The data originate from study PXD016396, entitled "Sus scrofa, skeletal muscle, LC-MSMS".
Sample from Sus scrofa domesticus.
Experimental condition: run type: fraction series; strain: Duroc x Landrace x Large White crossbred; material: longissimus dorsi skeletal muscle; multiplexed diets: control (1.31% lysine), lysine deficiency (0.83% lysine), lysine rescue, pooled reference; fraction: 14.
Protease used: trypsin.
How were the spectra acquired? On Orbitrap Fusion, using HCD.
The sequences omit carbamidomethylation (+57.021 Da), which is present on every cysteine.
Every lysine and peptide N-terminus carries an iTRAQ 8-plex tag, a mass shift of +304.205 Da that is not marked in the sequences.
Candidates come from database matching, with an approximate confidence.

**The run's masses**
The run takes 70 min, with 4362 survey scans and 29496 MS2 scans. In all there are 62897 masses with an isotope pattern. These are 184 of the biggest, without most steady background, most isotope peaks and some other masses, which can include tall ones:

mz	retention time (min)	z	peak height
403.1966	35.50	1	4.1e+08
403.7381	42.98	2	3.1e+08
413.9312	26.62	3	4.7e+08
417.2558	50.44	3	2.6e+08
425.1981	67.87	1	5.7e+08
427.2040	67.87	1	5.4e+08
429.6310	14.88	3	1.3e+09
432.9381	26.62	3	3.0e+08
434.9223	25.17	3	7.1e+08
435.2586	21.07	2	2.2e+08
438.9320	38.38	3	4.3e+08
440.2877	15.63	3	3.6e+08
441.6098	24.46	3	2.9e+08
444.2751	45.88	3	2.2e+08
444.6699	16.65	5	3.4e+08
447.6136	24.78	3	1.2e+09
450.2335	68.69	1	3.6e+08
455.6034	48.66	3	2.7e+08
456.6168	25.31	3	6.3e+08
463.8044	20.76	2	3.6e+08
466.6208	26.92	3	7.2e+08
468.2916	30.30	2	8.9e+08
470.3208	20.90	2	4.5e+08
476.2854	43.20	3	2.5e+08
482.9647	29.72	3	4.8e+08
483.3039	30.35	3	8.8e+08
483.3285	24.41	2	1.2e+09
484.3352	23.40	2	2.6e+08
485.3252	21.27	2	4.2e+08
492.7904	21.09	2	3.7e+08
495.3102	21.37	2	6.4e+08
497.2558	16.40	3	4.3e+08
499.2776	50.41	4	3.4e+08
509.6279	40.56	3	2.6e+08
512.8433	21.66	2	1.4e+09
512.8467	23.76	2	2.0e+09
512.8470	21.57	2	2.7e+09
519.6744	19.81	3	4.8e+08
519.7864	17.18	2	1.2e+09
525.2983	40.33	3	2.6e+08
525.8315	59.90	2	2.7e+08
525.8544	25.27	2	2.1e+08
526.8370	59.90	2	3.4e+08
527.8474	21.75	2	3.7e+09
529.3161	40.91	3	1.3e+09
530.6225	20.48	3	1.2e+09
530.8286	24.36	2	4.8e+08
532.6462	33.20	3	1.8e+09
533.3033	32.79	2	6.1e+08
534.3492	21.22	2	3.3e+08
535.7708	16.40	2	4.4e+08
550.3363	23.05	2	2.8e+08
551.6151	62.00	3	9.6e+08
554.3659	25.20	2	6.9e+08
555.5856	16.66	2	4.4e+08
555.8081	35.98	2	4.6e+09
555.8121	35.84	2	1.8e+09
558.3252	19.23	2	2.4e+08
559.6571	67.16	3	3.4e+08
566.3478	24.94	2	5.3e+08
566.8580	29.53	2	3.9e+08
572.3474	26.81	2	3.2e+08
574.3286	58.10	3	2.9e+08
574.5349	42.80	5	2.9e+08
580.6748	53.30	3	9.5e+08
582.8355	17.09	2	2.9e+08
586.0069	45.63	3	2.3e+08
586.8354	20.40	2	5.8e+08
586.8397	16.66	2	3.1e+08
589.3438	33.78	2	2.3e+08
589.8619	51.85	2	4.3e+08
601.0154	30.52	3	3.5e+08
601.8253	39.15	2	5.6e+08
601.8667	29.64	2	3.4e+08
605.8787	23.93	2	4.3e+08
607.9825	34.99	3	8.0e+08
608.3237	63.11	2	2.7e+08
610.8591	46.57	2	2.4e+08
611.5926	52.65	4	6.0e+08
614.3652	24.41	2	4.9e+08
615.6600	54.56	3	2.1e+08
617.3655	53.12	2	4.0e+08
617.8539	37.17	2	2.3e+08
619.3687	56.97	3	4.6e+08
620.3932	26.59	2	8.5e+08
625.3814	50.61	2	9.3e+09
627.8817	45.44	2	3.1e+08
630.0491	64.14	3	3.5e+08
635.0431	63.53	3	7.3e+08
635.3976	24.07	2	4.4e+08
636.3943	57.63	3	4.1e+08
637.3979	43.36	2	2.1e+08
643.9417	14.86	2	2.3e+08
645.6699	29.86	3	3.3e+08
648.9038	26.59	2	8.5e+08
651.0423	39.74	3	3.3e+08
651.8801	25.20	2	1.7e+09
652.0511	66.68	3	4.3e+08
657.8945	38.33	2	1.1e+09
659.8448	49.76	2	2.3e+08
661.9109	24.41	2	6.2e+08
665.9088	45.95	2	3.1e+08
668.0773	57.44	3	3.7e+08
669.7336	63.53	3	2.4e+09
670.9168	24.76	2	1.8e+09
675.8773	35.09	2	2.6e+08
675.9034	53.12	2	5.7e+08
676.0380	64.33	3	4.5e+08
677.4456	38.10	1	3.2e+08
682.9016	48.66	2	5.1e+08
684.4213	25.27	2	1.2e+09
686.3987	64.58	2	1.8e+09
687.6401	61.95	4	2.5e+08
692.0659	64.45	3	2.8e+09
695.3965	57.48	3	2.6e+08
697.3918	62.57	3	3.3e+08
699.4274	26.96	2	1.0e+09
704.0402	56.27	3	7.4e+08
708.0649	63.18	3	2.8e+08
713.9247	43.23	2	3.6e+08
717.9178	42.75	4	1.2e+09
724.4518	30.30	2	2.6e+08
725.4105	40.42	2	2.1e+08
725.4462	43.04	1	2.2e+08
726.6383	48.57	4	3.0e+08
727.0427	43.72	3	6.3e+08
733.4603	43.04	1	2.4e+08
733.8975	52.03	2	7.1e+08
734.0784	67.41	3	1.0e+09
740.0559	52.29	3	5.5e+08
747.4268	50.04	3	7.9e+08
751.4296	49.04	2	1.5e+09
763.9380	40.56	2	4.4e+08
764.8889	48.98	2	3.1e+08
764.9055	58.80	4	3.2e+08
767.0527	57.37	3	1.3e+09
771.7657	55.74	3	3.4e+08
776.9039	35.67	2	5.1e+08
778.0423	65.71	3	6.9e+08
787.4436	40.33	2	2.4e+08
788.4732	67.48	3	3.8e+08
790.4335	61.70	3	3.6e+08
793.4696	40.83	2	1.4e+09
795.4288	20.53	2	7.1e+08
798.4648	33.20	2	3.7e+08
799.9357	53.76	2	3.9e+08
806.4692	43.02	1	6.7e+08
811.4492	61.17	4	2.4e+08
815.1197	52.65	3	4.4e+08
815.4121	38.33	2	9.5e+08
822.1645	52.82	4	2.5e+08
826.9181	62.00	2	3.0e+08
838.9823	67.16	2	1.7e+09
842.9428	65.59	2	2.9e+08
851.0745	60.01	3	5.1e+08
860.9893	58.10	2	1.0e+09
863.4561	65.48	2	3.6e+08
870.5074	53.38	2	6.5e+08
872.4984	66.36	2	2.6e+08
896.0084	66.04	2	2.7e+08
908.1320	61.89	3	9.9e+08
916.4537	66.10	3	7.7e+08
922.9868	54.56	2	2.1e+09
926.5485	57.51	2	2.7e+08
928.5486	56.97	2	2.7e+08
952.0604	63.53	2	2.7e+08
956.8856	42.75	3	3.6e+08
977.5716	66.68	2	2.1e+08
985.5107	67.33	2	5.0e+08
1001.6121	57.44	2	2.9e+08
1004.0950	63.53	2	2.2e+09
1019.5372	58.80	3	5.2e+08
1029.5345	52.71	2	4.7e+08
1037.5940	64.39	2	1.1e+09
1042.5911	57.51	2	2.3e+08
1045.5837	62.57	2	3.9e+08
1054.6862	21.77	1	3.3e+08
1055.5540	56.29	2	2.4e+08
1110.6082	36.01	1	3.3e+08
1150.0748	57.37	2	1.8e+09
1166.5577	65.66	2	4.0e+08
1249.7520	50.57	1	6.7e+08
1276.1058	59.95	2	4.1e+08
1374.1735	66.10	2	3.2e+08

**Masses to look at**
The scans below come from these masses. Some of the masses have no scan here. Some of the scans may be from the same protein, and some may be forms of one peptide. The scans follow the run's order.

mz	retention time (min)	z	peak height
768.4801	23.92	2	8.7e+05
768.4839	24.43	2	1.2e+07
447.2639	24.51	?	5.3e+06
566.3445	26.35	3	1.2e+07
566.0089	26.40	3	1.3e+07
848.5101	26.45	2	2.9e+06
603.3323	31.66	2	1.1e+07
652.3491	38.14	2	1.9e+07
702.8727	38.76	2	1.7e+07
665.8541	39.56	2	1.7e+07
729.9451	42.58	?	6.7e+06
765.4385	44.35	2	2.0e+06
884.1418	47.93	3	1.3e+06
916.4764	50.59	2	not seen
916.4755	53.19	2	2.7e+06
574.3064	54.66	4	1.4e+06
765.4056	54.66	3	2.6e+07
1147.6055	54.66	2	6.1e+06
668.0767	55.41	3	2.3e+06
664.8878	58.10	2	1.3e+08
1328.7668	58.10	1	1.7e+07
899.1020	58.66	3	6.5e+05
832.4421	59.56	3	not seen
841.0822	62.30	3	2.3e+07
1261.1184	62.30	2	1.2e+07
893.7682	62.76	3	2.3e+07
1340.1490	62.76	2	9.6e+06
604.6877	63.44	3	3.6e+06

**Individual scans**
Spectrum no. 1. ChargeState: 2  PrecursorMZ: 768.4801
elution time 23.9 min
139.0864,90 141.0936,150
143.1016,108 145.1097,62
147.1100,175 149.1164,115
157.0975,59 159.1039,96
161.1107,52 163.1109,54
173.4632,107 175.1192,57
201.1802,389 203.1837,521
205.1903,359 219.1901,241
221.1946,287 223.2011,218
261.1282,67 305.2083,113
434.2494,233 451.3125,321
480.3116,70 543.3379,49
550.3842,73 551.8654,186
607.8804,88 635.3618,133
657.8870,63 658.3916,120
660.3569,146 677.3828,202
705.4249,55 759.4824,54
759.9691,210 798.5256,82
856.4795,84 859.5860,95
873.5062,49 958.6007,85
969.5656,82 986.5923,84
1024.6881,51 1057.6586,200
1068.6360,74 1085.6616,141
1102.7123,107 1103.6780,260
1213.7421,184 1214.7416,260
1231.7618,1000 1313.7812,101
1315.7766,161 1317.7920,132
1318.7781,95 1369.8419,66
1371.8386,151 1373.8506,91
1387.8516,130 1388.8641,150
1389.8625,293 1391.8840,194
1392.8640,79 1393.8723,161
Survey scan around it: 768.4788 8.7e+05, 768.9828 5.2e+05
Sequence: ESRPVIVK (strong)
Ions assigned:
- 434.2494: b1
- 451.3125: y1
- 543.3379: b7++
- 550.3842: y2
- 551.8654: y7++
- 660.3569: b3-NH3
- 677.3828: b3
- 759.4824: prec-H2O++
- 759.9691: prec-NH3++
- 856.4795: b5-NH3
- 859.5860: y5
- 873.5062: b5
- 958.6007: a6
- 969.5656: b6-NH3
- 986.5923: b6
- 1057.6586: a7
- 1068.6360: b7-NH3
- 1085.6616: b7
- 1102.7123: y7

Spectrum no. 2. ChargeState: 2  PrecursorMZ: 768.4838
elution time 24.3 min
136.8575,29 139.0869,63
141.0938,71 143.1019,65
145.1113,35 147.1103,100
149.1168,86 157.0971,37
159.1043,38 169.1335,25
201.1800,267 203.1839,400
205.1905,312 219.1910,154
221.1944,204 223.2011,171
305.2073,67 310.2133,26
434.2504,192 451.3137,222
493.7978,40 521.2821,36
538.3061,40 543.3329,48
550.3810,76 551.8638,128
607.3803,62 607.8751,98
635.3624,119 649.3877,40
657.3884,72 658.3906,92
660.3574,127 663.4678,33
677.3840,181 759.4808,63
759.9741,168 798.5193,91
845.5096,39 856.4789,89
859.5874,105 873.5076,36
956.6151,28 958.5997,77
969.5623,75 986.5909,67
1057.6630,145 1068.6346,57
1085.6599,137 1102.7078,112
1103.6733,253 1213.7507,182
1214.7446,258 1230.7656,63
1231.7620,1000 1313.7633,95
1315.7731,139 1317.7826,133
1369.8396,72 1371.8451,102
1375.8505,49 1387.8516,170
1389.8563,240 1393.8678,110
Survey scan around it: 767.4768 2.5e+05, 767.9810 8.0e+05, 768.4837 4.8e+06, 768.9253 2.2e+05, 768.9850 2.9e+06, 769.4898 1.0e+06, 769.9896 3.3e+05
The same precursor as scan 1 and at about the same time. Recurring here: that scan's b6, b7, b7++, y1, y2, y5, y7 and y7++.
Sequence: ESRPVIVK (very strong)
Ions assigned:
- 310.2133: int. PVI
- 434.2504: b1
- 451.3137: y1
- 493.7978: b6++
- 521.2821: b2
- 543.3329: b7++
- 550.3810: y2
- 551.8638: y7++
- 649.3877: a3
- 660.3574: b3-NH3
- 663.4678: y3
- 677.3840: b3
- 759.4808: prec-H2O++
- 759.9741: prec-NH3++
- 845.5096: a5
- 856.4789: b5-NH3
- 859.5874: y5
- 873.5076: b5
- 958.5997: a6
- 969.5623: b6-NH3
- 986.5909: b6
- 1057.6630: a7
- 1068.6346: b7-NH3
- 1085.6599: b7
- 1102.7078: y7

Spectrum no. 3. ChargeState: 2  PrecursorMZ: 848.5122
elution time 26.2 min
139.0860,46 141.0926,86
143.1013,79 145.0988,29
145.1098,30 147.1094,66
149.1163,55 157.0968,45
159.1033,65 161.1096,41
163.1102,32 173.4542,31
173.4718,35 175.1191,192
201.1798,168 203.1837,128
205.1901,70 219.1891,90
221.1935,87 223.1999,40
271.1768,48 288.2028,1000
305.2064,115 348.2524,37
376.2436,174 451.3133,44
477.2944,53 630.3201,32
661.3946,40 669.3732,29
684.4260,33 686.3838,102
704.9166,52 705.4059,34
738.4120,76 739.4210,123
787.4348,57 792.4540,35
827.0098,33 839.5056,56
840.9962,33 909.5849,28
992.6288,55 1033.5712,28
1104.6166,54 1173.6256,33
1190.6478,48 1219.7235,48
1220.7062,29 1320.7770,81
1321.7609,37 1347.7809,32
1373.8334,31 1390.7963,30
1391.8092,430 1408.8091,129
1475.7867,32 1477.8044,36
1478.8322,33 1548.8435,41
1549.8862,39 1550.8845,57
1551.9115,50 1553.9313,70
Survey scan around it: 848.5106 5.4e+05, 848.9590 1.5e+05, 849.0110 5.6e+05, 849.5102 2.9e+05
Sequence: ATKTPVSDLR (very strong)
Ions assigned:
- 175.1191: y1
- 271.1768: y2-NH3
- 288.2028: y2
- 348.2524: a1
- 376.2436: b1
- 477.2944: b2
- 686.3838: y6
- 704.9166: b8++
- 787.4348: y7
- 839.5056: prec-H2O++
- 909.5849: b3
- 992.6288: b4-H2O
- 1219.7235: y8
- 1320.7770: y9
- 1390.7963: b8-H2O
- 1391.8092: b8-NH3
- 1408.8091: b8

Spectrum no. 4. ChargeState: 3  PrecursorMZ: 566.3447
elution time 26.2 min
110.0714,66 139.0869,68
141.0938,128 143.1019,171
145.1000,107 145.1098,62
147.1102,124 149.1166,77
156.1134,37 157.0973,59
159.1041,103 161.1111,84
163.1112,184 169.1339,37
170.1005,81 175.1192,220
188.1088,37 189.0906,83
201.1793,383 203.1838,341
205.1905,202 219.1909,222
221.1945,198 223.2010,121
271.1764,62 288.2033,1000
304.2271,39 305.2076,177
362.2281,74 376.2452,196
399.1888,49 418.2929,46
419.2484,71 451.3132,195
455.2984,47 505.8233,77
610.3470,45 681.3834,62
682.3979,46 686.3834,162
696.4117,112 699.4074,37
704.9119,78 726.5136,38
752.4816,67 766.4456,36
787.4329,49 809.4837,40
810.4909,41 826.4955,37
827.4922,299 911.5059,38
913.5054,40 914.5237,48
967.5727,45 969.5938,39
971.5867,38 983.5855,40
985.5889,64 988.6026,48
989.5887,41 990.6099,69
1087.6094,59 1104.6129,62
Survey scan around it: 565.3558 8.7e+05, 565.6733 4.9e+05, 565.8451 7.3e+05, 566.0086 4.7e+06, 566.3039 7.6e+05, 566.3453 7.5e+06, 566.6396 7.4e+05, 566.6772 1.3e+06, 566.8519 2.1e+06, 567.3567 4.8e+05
Sequence: ATKTPVSDLR at M+1 (very strong)
Ions assigned:
- 175.1192: y1
- 271.1764: y2-NH3
- 288.2033: y2
- 376.2452: b1
- 399.1888: int. PVSD
- 455.2984: b3++
- 505.8233: b4++
- 686.3834: y6
- 696.4117: b8-NH3++
- 704.9119: b8++
- 787.4329: y7

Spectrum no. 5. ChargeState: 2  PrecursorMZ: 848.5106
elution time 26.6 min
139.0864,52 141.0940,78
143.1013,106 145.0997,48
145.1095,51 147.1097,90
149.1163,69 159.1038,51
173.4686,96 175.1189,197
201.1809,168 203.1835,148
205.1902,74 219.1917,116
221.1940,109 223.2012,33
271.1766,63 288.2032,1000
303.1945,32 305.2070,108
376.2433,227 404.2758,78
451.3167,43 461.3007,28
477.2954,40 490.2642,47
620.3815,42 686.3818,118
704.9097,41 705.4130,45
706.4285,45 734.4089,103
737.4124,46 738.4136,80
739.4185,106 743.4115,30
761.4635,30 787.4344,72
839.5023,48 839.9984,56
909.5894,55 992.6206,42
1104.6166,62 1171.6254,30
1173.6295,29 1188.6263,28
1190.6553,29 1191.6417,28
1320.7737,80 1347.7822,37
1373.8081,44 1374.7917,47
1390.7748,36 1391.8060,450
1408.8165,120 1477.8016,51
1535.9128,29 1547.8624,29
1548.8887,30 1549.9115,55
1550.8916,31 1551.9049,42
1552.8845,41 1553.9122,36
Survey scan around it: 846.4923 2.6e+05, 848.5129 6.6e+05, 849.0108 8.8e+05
Same precursor as scan 3 and at about the same time. Shared peaks include that scan's b3, b8, b8++, y1, y2, y6, y7 and y9.
Sequence: ATKTPVSDLR (very strong)
Ions assigned:
- 175.1189: y1
- 271.1766: y2-NH3
- 288.2032: y2
- 376.2433: b1
- 477.2954: b2
- 490.2642: y4
- 686.3818: y6
- 704.9097: b8++
- 705.4130: b8++ M+1
- 761.4635: b9++
- 787.4344: y7
- 839.5023: prec-H2O++
- 839.9984: prec-NH3++
- 909.5894: b3
- 992.6206: b4-H2O
- 1320.7737: y9
- 1391.8060: b8-NH3
- 1408.8165: b8

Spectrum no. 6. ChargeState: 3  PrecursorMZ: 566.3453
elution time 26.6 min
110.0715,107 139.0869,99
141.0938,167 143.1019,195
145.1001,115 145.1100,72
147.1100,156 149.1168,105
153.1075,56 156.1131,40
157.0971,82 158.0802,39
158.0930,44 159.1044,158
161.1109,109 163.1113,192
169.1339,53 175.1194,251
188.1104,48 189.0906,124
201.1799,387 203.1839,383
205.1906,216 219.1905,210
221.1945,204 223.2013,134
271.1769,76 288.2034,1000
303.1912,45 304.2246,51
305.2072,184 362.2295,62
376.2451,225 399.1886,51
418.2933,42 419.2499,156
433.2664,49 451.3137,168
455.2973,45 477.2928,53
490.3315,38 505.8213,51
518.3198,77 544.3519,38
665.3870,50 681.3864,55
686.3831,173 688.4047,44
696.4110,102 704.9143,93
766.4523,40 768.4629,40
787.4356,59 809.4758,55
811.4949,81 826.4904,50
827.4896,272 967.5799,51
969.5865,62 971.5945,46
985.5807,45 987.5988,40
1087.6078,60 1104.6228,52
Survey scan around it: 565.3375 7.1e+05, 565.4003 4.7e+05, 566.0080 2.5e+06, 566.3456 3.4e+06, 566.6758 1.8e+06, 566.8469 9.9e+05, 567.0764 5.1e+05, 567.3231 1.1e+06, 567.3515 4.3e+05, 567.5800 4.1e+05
Sequence: ATKTPVSDLR at M+1 (very strong)
Ions assigned:
- 158.0930: y1-NH3
- 175.1194: y1
- 271.1769: y2-NH3
- 288.2034: y2
- 376.2451: b1
- 399.1886: int. PVSD
- 455.2973: b3++
- 477.2928: b2
- 505.8213: b4++
- 686.3831: y6
- 696.4110: b8-NH3++
- 704.9143: b8++
- 787.4356: y7

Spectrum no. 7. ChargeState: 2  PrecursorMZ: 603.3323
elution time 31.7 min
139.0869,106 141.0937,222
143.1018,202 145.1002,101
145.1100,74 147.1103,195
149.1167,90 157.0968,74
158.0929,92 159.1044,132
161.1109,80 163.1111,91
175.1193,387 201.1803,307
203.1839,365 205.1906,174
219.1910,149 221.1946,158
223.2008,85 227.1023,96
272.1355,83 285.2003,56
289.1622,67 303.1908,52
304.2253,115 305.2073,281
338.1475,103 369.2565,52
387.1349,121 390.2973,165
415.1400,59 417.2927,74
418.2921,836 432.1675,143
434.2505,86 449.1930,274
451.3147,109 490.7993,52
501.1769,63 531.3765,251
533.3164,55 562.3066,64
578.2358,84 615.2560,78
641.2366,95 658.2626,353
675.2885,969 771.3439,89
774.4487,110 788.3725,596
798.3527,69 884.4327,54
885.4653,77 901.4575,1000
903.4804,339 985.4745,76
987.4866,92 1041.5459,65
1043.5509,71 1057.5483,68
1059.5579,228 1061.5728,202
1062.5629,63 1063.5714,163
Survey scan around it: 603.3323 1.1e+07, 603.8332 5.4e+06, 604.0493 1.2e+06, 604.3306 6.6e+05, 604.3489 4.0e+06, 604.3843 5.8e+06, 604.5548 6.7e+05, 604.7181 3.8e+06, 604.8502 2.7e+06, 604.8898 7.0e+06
Sequence: IIPECNR (very strong)
Ions assigned:
- 158.0929: y1-NH3
- 175.1193: y1
- 272.1355: y2-NH3
- 289.1622: y2
- 338.1475: y5++
- 387.1349: int. PEC
- 432.1675: y3-NH3
- 449.1930: y3
- 501.1769: int. PECN
- 531.3765: b2
- 578.2358: y4
- 658.2626: y5-NH3
- 675.2885: y5
- 771.3439: y6-NH3
- 788.3725: y6

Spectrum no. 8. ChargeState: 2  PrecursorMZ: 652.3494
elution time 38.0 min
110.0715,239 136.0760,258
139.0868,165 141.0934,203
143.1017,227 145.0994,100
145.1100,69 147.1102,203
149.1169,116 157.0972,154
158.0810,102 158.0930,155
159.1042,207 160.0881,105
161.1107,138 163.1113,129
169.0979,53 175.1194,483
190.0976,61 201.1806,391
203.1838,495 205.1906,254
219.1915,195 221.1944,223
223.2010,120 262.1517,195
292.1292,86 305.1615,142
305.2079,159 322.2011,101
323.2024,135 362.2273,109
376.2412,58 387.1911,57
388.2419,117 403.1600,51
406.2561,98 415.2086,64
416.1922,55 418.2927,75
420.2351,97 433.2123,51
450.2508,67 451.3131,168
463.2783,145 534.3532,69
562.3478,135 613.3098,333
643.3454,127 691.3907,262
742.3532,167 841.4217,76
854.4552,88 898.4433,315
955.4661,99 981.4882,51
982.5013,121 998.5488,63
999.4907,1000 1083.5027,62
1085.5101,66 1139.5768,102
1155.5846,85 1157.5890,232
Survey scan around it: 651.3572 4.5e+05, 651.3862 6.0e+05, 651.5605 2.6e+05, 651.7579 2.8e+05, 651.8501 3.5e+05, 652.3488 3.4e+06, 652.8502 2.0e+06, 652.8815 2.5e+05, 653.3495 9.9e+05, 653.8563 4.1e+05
Sequence: TGVEYQFR (very strong)
Ions assigned:
- 136.0760: Imm-Y
- 158.0930: y1-NH3
- 175.1194: y1
- 305.1615: y2-NH3
- 406.2561: b1
- 433.2123: y3-NH3
- 450.2508: y3
- 463.2783: b2
- 534.3532: a3
- 562.3478: b3
- 613.3098: y4
- 643.3454: prec-H2O++
- 691.3907: b4
- 742.3532: y5
- 841.4217: y6
- 854.4552: b5
- 898.4433: y7
- 982.5013: b6

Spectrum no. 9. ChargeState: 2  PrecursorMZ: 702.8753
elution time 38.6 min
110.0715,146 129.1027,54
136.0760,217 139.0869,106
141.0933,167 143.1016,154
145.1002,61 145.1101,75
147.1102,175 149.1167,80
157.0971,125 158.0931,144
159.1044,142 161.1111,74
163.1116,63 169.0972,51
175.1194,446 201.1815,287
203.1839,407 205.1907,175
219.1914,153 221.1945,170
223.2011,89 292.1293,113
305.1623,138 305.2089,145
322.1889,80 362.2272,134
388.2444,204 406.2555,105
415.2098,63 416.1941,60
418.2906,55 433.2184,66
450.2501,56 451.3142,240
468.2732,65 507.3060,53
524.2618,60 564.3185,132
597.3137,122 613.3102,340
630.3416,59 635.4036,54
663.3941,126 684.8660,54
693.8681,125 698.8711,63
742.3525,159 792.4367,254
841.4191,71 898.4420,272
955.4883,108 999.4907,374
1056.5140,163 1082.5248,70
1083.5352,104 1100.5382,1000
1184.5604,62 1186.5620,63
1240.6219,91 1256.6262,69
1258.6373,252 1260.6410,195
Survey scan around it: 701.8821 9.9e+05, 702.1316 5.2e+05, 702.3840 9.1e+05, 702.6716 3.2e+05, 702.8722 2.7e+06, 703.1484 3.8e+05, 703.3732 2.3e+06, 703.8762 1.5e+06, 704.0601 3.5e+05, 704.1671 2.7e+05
Relative to scan 8, this peptide measures about 101.05 Da heavier. The peaks in common include that scan's b1, y1, y3, y4, y5, y6 and y7. Moved by the same mass: that scan's b2 to 564.3185 (b3 here), b3 to 663.3941 (b4 here), b4 to 792.4367 (b5 here), b5 to 955.4883 (b6 here).
Sequence: TTGVEYQFR (very strong)
Ions assigned:
- 136.0760: Imm-Y
- 158.0931: y1-NH3
- 175.1194: y1
- 305.1623: y2-NH3
- 322.1889: y2
- 406.2555: b1
- 433.2184: y3-NH3
- 450.2501: y3
- 507.3060: b2
- 564.3185: b3
- 613.3102: y4
- 635.4036: a4
- 663.3941: b4
- 693.8681: prec-H2O++
- 742.3525: y5
- 792.4367: b5
- 841.4191: y6
- 898.4420: y7
- 955.4883: b6
- 999.4907: y8

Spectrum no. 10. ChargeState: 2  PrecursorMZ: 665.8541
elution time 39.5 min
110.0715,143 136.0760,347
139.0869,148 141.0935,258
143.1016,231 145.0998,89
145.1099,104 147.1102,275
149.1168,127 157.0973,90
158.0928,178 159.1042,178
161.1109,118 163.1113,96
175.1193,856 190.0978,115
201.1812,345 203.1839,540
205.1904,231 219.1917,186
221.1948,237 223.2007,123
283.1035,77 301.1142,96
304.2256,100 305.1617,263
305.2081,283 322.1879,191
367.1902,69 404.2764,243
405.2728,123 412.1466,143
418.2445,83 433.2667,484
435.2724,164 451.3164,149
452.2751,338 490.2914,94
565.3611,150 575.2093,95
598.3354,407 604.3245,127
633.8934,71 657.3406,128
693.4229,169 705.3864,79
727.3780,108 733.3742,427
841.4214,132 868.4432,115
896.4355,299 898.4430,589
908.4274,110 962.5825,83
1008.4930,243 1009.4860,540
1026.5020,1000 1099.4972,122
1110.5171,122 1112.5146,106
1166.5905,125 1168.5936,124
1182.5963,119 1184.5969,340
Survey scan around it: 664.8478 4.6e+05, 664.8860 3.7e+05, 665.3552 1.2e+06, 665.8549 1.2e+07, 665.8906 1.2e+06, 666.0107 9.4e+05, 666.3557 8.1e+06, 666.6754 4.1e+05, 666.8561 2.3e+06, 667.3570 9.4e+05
Sequence: QGNEYLFR (very strong)
Ions assigned:
- 136.0760: Imm-Y
- 158.0928: y1-NH3
- 175.1193: y1
- 283.1035: int. GNE-H2O
- 301.1142: int. GNE
- 305.1617: y2-NH3
- 322.1879: y2
- 405.2728: a1
- 418.2445: y3-NH3
- 433.2667: b1
- 435.2724: y3
- 490.2914: b2
- 598.3354: y4
- 657.3406: prec-NH3++
- 705.3864: a4
- 727.3780: y5
- 733.3742: b4
- 841.4214: y6
- 868.4432: a5
- 896.4355: b5
- 898.4430: y7

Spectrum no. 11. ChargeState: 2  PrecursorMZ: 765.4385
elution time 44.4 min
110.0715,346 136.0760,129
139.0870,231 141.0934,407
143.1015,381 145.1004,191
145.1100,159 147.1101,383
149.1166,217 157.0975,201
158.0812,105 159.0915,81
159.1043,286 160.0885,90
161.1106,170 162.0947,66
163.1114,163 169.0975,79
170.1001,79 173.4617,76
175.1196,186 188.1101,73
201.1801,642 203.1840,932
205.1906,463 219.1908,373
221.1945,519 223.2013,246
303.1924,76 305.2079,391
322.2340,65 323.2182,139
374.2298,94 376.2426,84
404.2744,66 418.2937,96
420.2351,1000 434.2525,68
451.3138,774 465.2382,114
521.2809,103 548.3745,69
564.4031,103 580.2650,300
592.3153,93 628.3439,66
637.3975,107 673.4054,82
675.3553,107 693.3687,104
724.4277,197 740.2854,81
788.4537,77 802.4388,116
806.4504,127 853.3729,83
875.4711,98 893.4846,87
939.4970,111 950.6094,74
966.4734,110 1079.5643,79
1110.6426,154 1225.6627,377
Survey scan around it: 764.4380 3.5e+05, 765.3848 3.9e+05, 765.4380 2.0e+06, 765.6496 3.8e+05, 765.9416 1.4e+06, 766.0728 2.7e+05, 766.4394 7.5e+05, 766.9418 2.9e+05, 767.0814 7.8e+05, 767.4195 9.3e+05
Sequence: N(+0.98)TATISWK (very strong)
Ions assigned:
- 159.0915: Imm-W
- 420.2351: b1
- 451.3138: y1
- 521.2809: b2
- 592.3153: b3
- 637.3975: y2
- 675.3553: b4-H2O
- 693.3687: b4
- 724.4277: y3
- 788.4537: b5-H2O
- 806.4504: b5
- 875.4711: b6-H2O
- 893.4846: b6
- 1079.5643: b7
- 1110.6426: y7

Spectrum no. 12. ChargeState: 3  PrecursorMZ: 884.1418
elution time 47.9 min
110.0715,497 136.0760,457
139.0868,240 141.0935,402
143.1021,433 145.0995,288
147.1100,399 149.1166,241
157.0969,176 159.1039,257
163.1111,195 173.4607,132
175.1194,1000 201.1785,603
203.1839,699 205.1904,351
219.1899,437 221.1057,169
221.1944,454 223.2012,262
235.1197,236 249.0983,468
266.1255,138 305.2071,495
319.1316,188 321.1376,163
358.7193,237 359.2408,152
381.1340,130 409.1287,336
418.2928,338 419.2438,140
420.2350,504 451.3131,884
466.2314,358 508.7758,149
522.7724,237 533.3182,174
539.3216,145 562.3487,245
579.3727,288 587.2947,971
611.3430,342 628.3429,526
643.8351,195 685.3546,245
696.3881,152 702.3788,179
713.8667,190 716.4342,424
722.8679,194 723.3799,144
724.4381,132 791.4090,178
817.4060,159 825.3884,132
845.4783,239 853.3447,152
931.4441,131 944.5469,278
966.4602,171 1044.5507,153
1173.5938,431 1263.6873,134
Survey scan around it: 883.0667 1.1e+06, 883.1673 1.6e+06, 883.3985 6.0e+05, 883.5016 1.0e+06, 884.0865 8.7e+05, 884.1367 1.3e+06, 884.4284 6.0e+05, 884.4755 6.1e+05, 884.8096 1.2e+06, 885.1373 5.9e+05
Sequence: PHYDGGLEITGYVVEHQK (very strong)
Ions assigned:
- 110.0715: Imm-H
- 136.0760: Imm-Y
- 358.7193: y3++
- 451.3131: y1
- 466.2314: b6++
- 522.7724: b7++
- 539.3216: b2
- 562.3487: y2-NH3
- 579.3727: y2
- 587.2947: b8++
- 643.8351: b9++
- 685.3546: b10-H2O++
- 702.3788: b3
- 713.8667: b11-H2O++
- 716.4342: y3
- 722.8679: b11++
- 817.4060: b4
- 845.4783: y4
- 931.4441: b6
- 944.5469: y5
- 1044.5507: b7
- 1173.5938: b8
- 1263.6873: y8

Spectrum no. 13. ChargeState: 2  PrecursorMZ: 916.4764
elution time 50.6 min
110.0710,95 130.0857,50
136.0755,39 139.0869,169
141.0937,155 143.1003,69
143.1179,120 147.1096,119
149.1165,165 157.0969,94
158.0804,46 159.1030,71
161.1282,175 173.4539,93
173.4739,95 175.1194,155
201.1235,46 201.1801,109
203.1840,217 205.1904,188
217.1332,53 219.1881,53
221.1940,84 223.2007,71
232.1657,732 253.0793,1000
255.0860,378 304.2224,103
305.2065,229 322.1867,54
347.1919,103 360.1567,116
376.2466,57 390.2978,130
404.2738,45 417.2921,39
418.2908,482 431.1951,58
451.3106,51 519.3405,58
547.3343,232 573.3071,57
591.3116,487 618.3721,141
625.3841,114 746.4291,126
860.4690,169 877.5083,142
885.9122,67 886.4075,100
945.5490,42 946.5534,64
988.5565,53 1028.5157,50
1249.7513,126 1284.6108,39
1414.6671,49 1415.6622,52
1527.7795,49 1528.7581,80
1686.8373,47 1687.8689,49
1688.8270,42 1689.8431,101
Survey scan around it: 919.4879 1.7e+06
Sequence: ITGLQEGNTYEFR (strong)
Ions assigned:
- 136.0755: Imm-Y
- 175.1194: y1
- 322.1867: y2
- 390.2978: a1
- 418.2908: b1
- 519.3405: b2
- 886.4075: y7
- 946.5534: b6
- 1414.6671: y12
- 1415.6622: y12 M+1

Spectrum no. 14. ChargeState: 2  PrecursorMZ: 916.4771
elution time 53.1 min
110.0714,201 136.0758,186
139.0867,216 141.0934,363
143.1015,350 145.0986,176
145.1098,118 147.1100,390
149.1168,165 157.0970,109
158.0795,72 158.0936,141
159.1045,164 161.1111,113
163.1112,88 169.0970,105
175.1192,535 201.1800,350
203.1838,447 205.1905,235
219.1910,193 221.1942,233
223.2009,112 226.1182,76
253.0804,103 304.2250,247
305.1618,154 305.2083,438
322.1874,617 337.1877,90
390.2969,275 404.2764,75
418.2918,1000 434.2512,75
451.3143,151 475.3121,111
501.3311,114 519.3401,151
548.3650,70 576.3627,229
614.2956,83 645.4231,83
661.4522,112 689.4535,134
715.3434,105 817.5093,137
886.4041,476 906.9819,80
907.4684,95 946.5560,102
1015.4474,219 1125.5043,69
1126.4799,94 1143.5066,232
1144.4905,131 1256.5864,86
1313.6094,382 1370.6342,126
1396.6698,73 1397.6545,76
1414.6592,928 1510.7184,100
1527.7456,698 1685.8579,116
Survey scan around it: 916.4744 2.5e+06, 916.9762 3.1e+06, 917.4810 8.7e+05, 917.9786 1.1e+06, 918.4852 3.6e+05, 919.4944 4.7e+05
Same precursor as scan 13, but 3 min later. Shared peaks include scan 13's b1, b2, b6, y1, y2, y7 and y12.
Sequence: ITGLQEGNTYEFR (very strong)
Ions assigned:
- 136.0758: Imm-Y
- 158.0936: y1-NH3
- 175.1192: y1
- 305.1618: y2-NH3
- 322.1874: y2
- 390.2969: a1
- 418.2918: b1
- 501.3311: b2-H2O
- 519.3401: b2
- 548.3650: a3
- 576.3627: b3
- 614.2956: y4
- 661.4522: a4
- 689.4535: b4
- 715.3434: y5
- 817.5093: b5
- 886.4041: y7
- 907.4684: prec-H2O++
- 946.5560: b6
- 1015.4474: y8
- 1125.5043: y9-H2O
- 1126.4799: y9-NH3
- 1143.5066: y9
- 1256.5864: y10
- 1313.6094: y11
- 1396.6698: y12-H2O
- 1397.6545: y12-NH3
- 1414.6592: y12

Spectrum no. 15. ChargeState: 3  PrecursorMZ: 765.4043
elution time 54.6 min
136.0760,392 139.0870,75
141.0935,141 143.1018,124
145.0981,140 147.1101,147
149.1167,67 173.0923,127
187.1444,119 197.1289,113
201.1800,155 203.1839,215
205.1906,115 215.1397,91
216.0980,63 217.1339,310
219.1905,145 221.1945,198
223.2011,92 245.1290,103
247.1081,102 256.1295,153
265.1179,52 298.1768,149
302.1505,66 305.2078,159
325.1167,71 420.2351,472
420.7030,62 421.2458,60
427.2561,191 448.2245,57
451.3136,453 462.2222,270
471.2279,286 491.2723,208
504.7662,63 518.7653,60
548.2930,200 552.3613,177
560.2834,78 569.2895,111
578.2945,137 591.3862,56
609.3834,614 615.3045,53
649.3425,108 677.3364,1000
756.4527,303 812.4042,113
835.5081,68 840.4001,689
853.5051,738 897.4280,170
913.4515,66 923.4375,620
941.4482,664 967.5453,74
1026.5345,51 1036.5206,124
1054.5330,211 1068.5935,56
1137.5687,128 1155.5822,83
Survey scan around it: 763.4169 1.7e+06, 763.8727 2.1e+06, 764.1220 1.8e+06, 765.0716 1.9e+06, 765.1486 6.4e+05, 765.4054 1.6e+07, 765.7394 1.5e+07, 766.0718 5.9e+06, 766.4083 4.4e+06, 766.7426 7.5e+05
Sequence: DAGEYTITATNPFGTK (very strong)
Ions assigned:
- 136.0760: Imm-Y
- 145.0981: int. TA-CO
- 173.0923: int. TA
- 187.1444: int. TI-CO
- 197.1289: int. TI-H2O
- 215.1397: int. TI
- 216.0980: int. TN
- 217.1339: int. PF-CO
- 245.1290: int. PF
- 247.1081: int. YT-H2O
- 265.1179: int. YT
- 302.1505: int. PFG
- 420.2351: b1
- 427.2561: y5++
- 451.3136: y1
- 491.2723: b2
- 548.2930: b3
- 552.3613: y2
- 609.3834: y3
- 649.3425: a4
- 677.3364: b4
- 756.4527: y4
- 812.4042: a5
- 840.4001: b5
- 853.5051: y5
- 913.4515: a6
- 923.4375: b6-H2O
- 941.4482: b6
- 967.5453: y6
- 1026.5345: a7
- 1036.5206: b7-H2O
- 1054.5330: b7
- 1068.5935: y7
- 1137.5687: b8-H2O
- 1155.5822: b8

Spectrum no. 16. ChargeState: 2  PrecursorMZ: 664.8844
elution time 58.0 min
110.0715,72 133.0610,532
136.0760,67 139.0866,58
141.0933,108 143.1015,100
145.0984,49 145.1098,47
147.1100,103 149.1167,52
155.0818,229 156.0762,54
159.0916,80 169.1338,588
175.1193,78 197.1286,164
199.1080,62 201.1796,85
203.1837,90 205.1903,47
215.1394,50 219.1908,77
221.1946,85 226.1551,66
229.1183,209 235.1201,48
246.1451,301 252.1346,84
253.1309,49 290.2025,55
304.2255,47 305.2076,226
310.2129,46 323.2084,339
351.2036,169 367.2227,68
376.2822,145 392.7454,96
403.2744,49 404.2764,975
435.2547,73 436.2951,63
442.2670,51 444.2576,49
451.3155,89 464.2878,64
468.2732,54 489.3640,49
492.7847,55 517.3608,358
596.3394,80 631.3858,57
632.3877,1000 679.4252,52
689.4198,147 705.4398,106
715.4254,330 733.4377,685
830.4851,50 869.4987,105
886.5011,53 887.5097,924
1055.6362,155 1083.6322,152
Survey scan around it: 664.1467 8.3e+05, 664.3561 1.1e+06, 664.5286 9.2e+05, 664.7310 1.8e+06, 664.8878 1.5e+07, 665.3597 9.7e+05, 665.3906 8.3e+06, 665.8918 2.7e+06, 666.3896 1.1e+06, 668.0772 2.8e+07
Sequence: VLDTPGPVLN (very strong)
Ions assigned:
- 133.0610: y1
- 155.0818: int. PG
- 169.1338: int. PV-CO
- 197.1286: int. PV
- 199.1080: int. TP
- 229.1183: y2-NH3
- 246.1451: y2
- 252.1346: int. PGP
- 310.2129: int. PVL
- 351.2036: int. PGPV
- 376.2822: a1
- 404.2764: b1
- 442.2670: y4
- 464.2878: int. PGPVL
- 489.3640: a2
- 517.3608: b2
- 596.3394: y6
- 632.3877: b3
- 705.4398: a4
- 715.4254: b4-H2O
- 733.4377: b4
- 830.4851: b5
- 869.4987: b6-H2O
- 887.5097: b6
- 1055.6362: a8
- 1083.6322: b8

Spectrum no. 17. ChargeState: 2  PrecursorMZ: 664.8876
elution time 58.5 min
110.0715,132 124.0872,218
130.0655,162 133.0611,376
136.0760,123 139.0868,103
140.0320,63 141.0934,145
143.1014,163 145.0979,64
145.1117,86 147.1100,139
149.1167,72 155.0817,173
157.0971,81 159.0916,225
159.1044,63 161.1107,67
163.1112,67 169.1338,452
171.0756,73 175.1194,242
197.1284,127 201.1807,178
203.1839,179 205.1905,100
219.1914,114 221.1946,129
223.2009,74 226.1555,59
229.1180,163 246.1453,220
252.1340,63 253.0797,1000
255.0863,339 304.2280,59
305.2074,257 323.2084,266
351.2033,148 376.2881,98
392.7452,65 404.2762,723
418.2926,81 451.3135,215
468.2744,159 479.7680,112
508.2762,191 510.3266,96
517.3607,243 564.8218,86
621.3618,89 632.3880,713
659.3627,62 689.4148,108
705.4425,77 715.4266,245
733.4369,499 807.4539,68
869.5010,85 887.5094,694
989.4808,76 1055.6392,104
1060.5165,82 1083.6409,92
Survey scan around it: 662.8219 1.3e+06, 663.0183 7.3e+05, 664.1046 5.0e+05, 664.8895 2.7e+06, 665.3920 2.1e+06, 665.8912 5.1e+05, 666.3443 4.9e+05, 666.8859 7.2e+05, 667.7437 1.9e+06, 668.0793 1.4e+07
The same precursor as scan 16 and at about the same time. The peaks in common include that scan's b1, b2, b3, b4, b6, b8, y1 and y2.
Sequence: VLDTPGPVLN (very strong)
Ions assigned:
- 133.0611: y1
- 229.1180: y2-NH3
- 246.1453: y2
- 252.1340: int. PGP
- 351.2033: int. PGPV
- 376.2881: a1
- 404.2762: b1
- 517.3607: b2
- 632.3880: b3
- 705.4425: a4
- 715.4266: b4-H2O
- 733.4369: b4
- 869.5010: b6-H2O
- 887.5094: b6
- 1055.6392: a8
- 1083.6409: b8

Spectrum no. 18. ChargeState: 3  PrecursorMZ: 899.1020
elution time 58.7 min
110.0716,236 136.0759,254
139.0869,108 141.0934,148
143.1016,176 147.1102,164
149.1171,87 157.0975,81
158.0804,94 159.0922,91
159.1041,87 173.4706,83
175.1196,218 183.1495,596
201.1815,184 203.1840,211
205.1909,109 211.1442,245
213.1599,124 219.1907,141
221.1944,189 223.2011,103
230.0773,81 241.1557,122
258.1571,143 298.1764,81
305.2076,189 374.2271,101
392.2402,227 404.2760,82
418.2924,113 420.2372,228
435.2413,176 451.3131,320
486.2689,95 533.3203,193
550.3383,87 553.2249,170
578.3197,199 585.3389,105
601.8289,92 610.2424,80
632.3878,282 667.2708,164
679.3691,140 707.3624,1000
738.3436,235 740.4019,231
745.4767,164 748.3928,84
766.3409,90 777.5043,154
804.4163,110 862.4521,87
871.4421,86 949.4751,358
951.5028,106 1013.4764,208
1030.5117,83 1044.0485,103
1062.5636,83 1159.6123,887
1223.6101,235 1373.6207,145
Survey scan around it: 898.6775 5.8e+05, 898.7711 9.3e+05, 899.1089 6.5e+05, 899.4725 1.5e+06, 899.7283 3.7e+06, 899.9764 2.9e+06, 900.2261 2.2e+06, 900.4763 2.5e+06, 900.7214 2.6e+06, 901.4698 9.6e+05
Sequence: SWEPPENDGGVPISNYVVEM(+15.99)R (strong)
Ions assigned:
- 136.0759: Imm-Y
- 159.0922: Imm-W
- 175.1196: y1
- 230.0773: int. DGG
- 258.1571: y2-CH4SO
- 298.1764: int. PIS
- 392.2402: b1
- 486.2689: y4-CH4SO
- 550.3383: a2
- 553.2249: int. PPEND
- 578.3197: b2
- 610.2424: int. PPENDG
- 679.3691: a3
- 707.3624: b3
- 748.3928: y6-CH4SO
- 804.4163: b4
- 949.4751: y8-CH4SO
- 1013.4764: y8
- 1030.5117: b6
- 1159.6123: y10-CH4SO
- 1223.6101: y10
- 1373.6207: b10

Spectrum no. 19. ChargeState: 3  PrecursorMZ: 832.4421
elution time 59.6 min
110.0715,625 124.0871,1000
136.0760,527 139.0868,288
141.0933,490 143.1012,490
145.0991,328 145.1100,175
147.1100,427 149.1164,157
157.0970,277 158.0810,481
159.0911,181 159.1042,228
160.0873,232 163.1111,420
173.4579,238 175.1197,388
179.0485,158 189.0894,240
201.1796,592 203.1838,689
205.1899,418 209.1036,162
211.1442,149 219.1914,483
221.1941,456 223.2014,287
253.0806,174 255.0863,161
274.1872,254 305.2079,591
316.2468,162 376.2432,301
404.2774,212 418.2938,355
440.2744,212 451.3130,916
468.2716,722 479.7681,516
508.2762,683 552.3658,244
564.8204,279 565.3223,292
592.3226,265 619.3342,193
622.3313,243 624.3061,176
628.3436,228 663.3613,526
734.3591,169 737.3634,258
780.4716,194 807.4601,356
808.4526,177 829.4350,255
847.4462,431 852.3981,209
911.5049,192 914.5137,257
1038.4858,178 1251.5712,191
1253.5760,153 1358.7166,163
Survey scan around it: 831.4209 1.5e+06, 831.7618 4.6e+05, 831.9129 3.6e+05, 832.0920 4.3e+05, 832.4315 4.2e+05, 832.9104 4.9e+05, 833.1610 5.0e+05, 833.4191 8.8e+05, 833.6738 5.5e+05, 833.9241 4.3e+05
Sequence: ASEAPSPPDSLN(+0.98)IMDITK (weak) / ASEAPSPPDSLNIMDITK at M+1 (weak)
Deamidation and a 13C precursor both add about 1 Da.
Ions assigned (top candidate):
- 376.2432: b1
- 451.3130: y1
- 552.3658: y2
- 592.3226: b3
- 663.3613: b4
- 780.4716: y4
- 829.4350: b6-H2O
- 847.4462: b6
- 911.5049: y5

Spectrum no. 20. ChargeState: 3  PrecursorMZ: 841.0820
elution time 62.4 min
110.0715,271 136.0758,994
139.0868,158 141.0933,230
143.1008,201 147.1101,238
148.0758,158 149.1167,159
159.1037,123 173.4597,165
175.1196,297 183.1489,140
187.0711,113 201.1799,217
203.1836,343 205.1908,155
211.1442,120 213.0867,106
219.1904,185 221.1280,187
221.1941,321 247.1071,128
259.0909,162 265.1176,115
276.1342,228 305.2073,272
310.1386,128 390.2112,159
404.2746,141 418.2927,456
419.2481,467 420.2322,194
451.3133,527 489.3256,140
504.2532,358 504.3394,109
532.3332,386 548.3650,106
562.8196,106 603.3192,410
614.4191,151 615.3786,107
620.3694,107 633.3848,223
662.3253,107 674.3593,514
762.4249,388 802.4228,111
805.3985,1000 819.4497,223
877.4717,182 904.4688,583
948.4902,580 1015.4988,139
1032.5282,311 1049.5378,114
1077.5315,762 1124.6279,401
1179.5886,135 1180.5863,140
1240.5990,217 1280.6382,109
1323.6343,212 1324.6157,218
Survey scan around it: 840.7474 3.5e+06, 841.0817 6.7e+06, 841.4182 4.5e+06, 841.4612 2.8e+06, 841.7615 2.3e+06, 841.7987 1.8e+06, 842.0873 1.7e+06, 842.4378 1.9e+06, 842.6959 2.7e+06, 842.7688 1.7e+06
Sequence: NLTEGEEYTFQVMAVNSAGR at M+1 (very strong)
Ions assigned:
- 136.0758: Imm-Y
- 175.1196: y1
- 187.0711: int. EG
- 247.1071: int. YT-H2O
- 259.0909: int. EE
- 265.1176: int. YT
- 276.1342: int. FQ
- 390.2112: y4
- 419.2481: b1
- 504.2532: y5
- 504.3394: a2
- 532.3332: b2
- 603.3192: y6
- 615.3786: b3-H2O
- 633.3848: b3
- 674.3593: y7
- 762.4249: b4
- 802.4228: b5-NH3
- 805.3985: y8
- 819.4497: b5
- 904.4688: y9
- 948.4902: b6
- 1015.4988: y10-NH3
- 1032.5282: y10
- 1049.5378: a7
- 1077.5315: b7
- 1179.5886: y11
- 1180.5863: y11 M+1
- 1240.5990: b8
- 1280.6382: y12
- 1323.6343: b9-H2O
- 1324.6157: b9-NH3

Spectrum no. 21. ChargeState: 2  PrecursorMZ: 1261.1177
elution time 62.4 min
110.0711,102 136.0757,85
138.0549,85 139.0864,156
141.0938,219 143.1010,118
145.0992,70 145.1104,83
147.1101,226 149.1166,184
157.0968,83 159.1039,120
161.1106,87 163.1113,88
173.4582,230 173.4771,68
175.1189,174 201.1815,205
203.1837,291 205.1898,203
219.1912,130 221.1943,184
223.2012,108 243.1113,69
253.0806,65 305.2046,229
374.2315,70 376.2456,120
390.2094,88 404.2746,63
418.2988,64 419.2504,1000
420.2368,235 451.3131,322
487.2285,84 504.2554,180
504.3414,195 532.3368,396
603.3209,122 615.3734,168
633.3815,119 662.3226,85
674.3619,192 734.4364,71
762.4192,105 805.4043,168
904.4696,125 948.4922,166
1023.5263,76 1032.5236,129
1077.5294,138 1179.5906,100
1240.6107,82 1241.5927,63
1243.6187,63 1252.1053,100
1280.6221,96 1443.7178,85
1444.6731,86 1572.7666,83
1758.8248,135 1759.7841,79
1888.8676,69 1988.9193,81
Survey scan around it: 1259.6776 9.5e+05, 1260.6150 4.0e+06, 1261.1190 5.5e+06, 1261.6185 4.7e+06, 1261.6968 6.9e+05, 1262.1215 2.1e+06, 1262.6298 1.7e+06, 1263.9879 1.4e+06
Sequence: NLTEGEEYTFQVMAVNSAGR at M+1 (very strong)
Ions assigned:
- 136.0757: Imm-Y
- 175.1189: y1
- 390.2094: y4
- 419.2504: b1
- 487.2285: y5-NH3
- 504.2554: y5
- 504.3414: a2
- 532.3368: b2
- 603.3209: y6
- 615.3734: b3-H2O
- 633.3815: b3
- 674.3619: y7
- 734.4364: a4
- 762.4192: b4
- 805.4043: y8
- 904.4696: y9
- 948.4922: b6
- 1032.5236: y10
- 1077.5294: b7
- 1179.5906: y11
- 1240.6107: b8
- 1252.1053: prec-NH3++
- 1280.6221: y12
- 1443.7178: y13
- 1572.7666: y14
- 1758.8248: y16
- 1988.9193: y18

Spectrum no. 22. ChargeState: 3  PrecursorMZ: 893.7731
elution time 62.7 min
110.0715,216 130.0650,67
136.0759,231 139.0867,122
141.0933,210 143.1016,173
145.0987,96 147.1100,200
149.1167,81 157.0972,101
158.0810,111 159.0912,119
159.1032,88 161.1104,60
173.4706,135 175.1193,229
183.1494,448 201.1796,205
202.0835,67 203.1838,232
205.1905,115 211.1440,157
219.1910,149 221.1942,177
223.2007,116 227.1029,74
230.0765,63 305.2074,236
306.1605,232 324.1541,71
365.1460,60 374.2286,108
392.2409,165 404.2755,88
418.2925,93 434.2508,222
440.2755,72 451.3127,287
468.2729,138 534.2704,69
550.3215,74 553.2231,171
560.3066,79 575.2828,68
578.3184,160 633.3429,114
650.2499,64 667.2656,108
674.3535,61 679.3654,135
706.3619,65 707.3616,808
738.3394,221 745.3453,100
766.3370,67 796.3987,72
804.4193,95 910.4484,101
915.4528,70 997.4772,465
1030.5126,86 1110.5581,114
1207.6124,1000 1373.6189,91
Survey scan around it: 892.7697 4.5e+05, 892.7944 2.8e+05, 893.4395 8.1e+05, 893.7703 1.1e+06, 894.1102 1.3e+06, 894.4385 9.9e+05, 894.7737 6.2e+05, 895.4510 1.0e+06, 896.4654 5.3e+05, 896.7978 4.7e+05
Against scan 18, the neutral mass is about 15.99 Da lighter. Shared peaks include scan 18's b1, b2, b3, b4, b6, b10 and y1. Moved by the same mass: scan 18's y8 to 997.4772, y10 to 1207.6124.
Sequence: SWEPPENDGGVPISNYVVEMR (very strong)
Ions assigned:
- 136.0759: Imm-Y
- 157.0972: int. GV
- 159.0912: Imm-W
- 175.1193: y1
- 183.1494: int. PI-CO
- 202.0835: int. SN
- 211.1440: int. PI
- 227.1029: int. EP
- 230.0765: int. ND
- 306.1605: y2
- 324.1541: int. EPP
- 365.1460: int. SNY
- 392.2409: b1
- 534.2704: y4
- 550.3215: a2
- 553.2231: int. PPEND
- 560.3066: b2-H2O
- 575.2828: int. PISNY
- 578.3184: b2
- 633.3429: y5
- 674.3535: int. PISNYV
- 679.3654: a3
- 707.3616: b3
- 796.3987: y6
- 804.4193: b4
- 910.4484: y7
- 997.4772: y8
- 1030.5126: b6
- 1110.5581: y9
- 1207.6124: y10
- 1373.6189: b10

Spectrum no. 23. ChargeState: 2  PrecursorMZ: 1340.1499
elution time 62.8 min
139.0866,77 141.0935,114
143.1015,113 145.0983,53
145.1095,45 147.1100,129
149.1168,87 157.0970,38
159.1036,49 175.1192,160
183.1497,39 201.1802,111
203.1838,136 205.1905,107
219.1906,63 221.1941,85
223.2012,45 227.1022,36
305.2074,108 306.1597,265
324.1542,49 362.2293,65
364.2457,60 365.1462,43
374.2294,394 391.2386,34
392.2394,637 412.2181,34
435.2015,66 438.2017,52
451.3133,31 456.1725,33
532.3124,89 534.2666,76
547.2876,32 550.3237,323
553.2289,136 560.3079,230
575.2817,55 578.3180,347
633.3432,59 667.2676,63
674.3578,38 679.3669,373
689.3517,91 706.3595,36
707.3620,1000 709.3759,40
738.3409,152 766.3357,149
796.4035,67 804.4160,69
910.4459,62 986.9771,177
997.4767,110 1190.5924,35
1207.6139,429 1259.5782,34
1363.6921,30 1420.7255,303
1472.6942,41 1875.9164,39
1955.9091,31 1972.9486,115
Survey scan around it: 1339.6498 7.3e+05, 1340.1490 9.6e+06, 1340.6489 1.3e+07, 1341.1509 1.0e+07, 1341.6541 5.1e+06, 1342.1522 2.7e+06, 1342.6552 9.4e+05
Same neutral mass as scan 22, in a different charge state and at about the same time. Recurring here: that scan's y1, y2, y4, y5, y6, y7, y8 and y10.
Sequence: SWEPPENDGGVPISNYVVEMR (very strong)
Ions assigned:
- 157.0970: int. GV
- 175.1192: y1
- 227.1022: int. EP
- 306.1597: y2
- 324.1542: int. EPP
- 364.2457: a1
- 365.1462: int. SNY
- 392.2394: b1
- 412.2181: int. PISN
- 435.2015: y3
- 438.2017: int. PPEN
- 456.1725: int. PEND
- 534.2666: y4
- 550.3237: a2
- 553.2289: int. PPEND
- 560.3079: b2-H2O
- 575.2817: int. PISNY
- 578.3180: b2
- 633.3432: y5
- 679.3669: a3
- 689.3517: b3-H2O
- 707.3620: b3
- 796.4035: y6
- 804.4160: b4
- 910.4459: y7
- 986.9771: y18++
- 997.4767: y8
- 1190.5924: y10-NH3
- 1207.6139: y10
- 1259.5782: b8
- 1363.6921: y12
- 1420.7255: y13
- 1472.6942: b11
- 1875.9164: y17
- 1955.9091: y18-NH3
- 1972.9486: y18

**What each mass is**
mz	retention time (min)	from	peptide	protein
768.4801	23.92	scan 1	ESRPVIVK	Titin (A0A480SN35)
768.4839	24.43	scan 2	ESRPVIVK	Titin (A0A480SN35)
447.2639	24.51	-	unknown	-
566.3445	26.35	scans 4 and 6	ATKTPVSDLR at M+1	Titin (A0A480SN35)
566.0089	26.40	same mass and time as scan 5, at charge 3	ATKTPVSDLR	Titin (A0A480SN35)
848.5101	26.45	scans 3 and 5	ATKTPVSDLR	Titin (A0A480SN35)
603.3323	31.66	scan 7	IIPECNR	Titin (A0A480SN35)
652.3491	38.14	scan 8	TGVEYQFR	Titin (A0A480SN35)
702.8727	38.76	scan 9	TTGVEYQFR	Titin (A0A480SN35)
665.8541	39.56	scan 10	QGNEYLFR	Titin (A0A480SN35)
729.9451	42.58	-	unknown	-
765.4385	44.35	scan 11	N(+0.98)TATISWK	Titin (A0A480SN35)
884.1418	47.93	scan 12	PHYDGGLEITGYVVEHQK	Titin (A0A480SN35)
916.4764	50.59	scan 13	ITGLQEGNTYEFR	Titin (A0A480SN35)
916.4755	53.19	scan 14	ITGLQEGNTYEFR	Titin (A0A480SN35)
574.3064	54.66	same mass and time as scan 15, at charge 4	DAGEYTITATNPFGTK	Titin (A0A480SN35)
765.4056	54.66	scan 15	DAGEYTITATNPFGTK	Titin (A0A480SN35)
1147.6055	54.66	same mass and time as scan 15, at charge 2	DAGEYTITATNPFGTK	Titin (A0A480SN35)
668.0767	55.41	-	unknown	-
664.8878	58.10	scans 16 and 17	VLDTPGPVLN	Titin (A0A480SN35)
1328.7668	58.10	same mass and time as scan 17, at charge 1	VLDTPGPVLN	Titin (A0A480SN35)
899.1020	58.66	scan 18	SWEPPENDGGVPISNYVVEM(+15.99)R	Titin (A0A480SN35)
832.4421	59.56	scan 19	ASEAPSPPDSLN(+0.98)IMDITK (uncertain)	Titin (A0A480SN35)
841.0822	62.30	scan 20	NLTEGEEYTFQVMAVNSAGR at M+1	Titin (A0A480SN35)
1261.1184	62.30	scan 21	NLTEGEEYTFQVMAVNSAGR at M+1	Titin (A0A480SN35)
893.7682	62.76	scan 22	SWEPPENDGGVPISNYVVEMR	Titin (A0A480SN35)
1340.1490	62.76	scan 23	SWEPPENDGGVPISNYVVEMR	Titin (A0A480SN35)
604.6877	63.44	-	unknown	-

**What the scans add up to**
- Scans 1, 2, 3, 4, 5, 6, 7, 8, 9, 10, 11, 12, 13, 14, 15, 16, 17, 18, 19, 20, 21, 22 and 23: 14 peptides of Titin (A0A480SN35). These scans cover residues 15221-15236, 15313-15320, 15361-15368, 15396-15405, 15408-15420, 15471-15488, 15608-15614, 15639-15648, 15736-15753, 15801-15820, 15825-15832, 15954-15974 and 15999-16007 of its 28113 residues.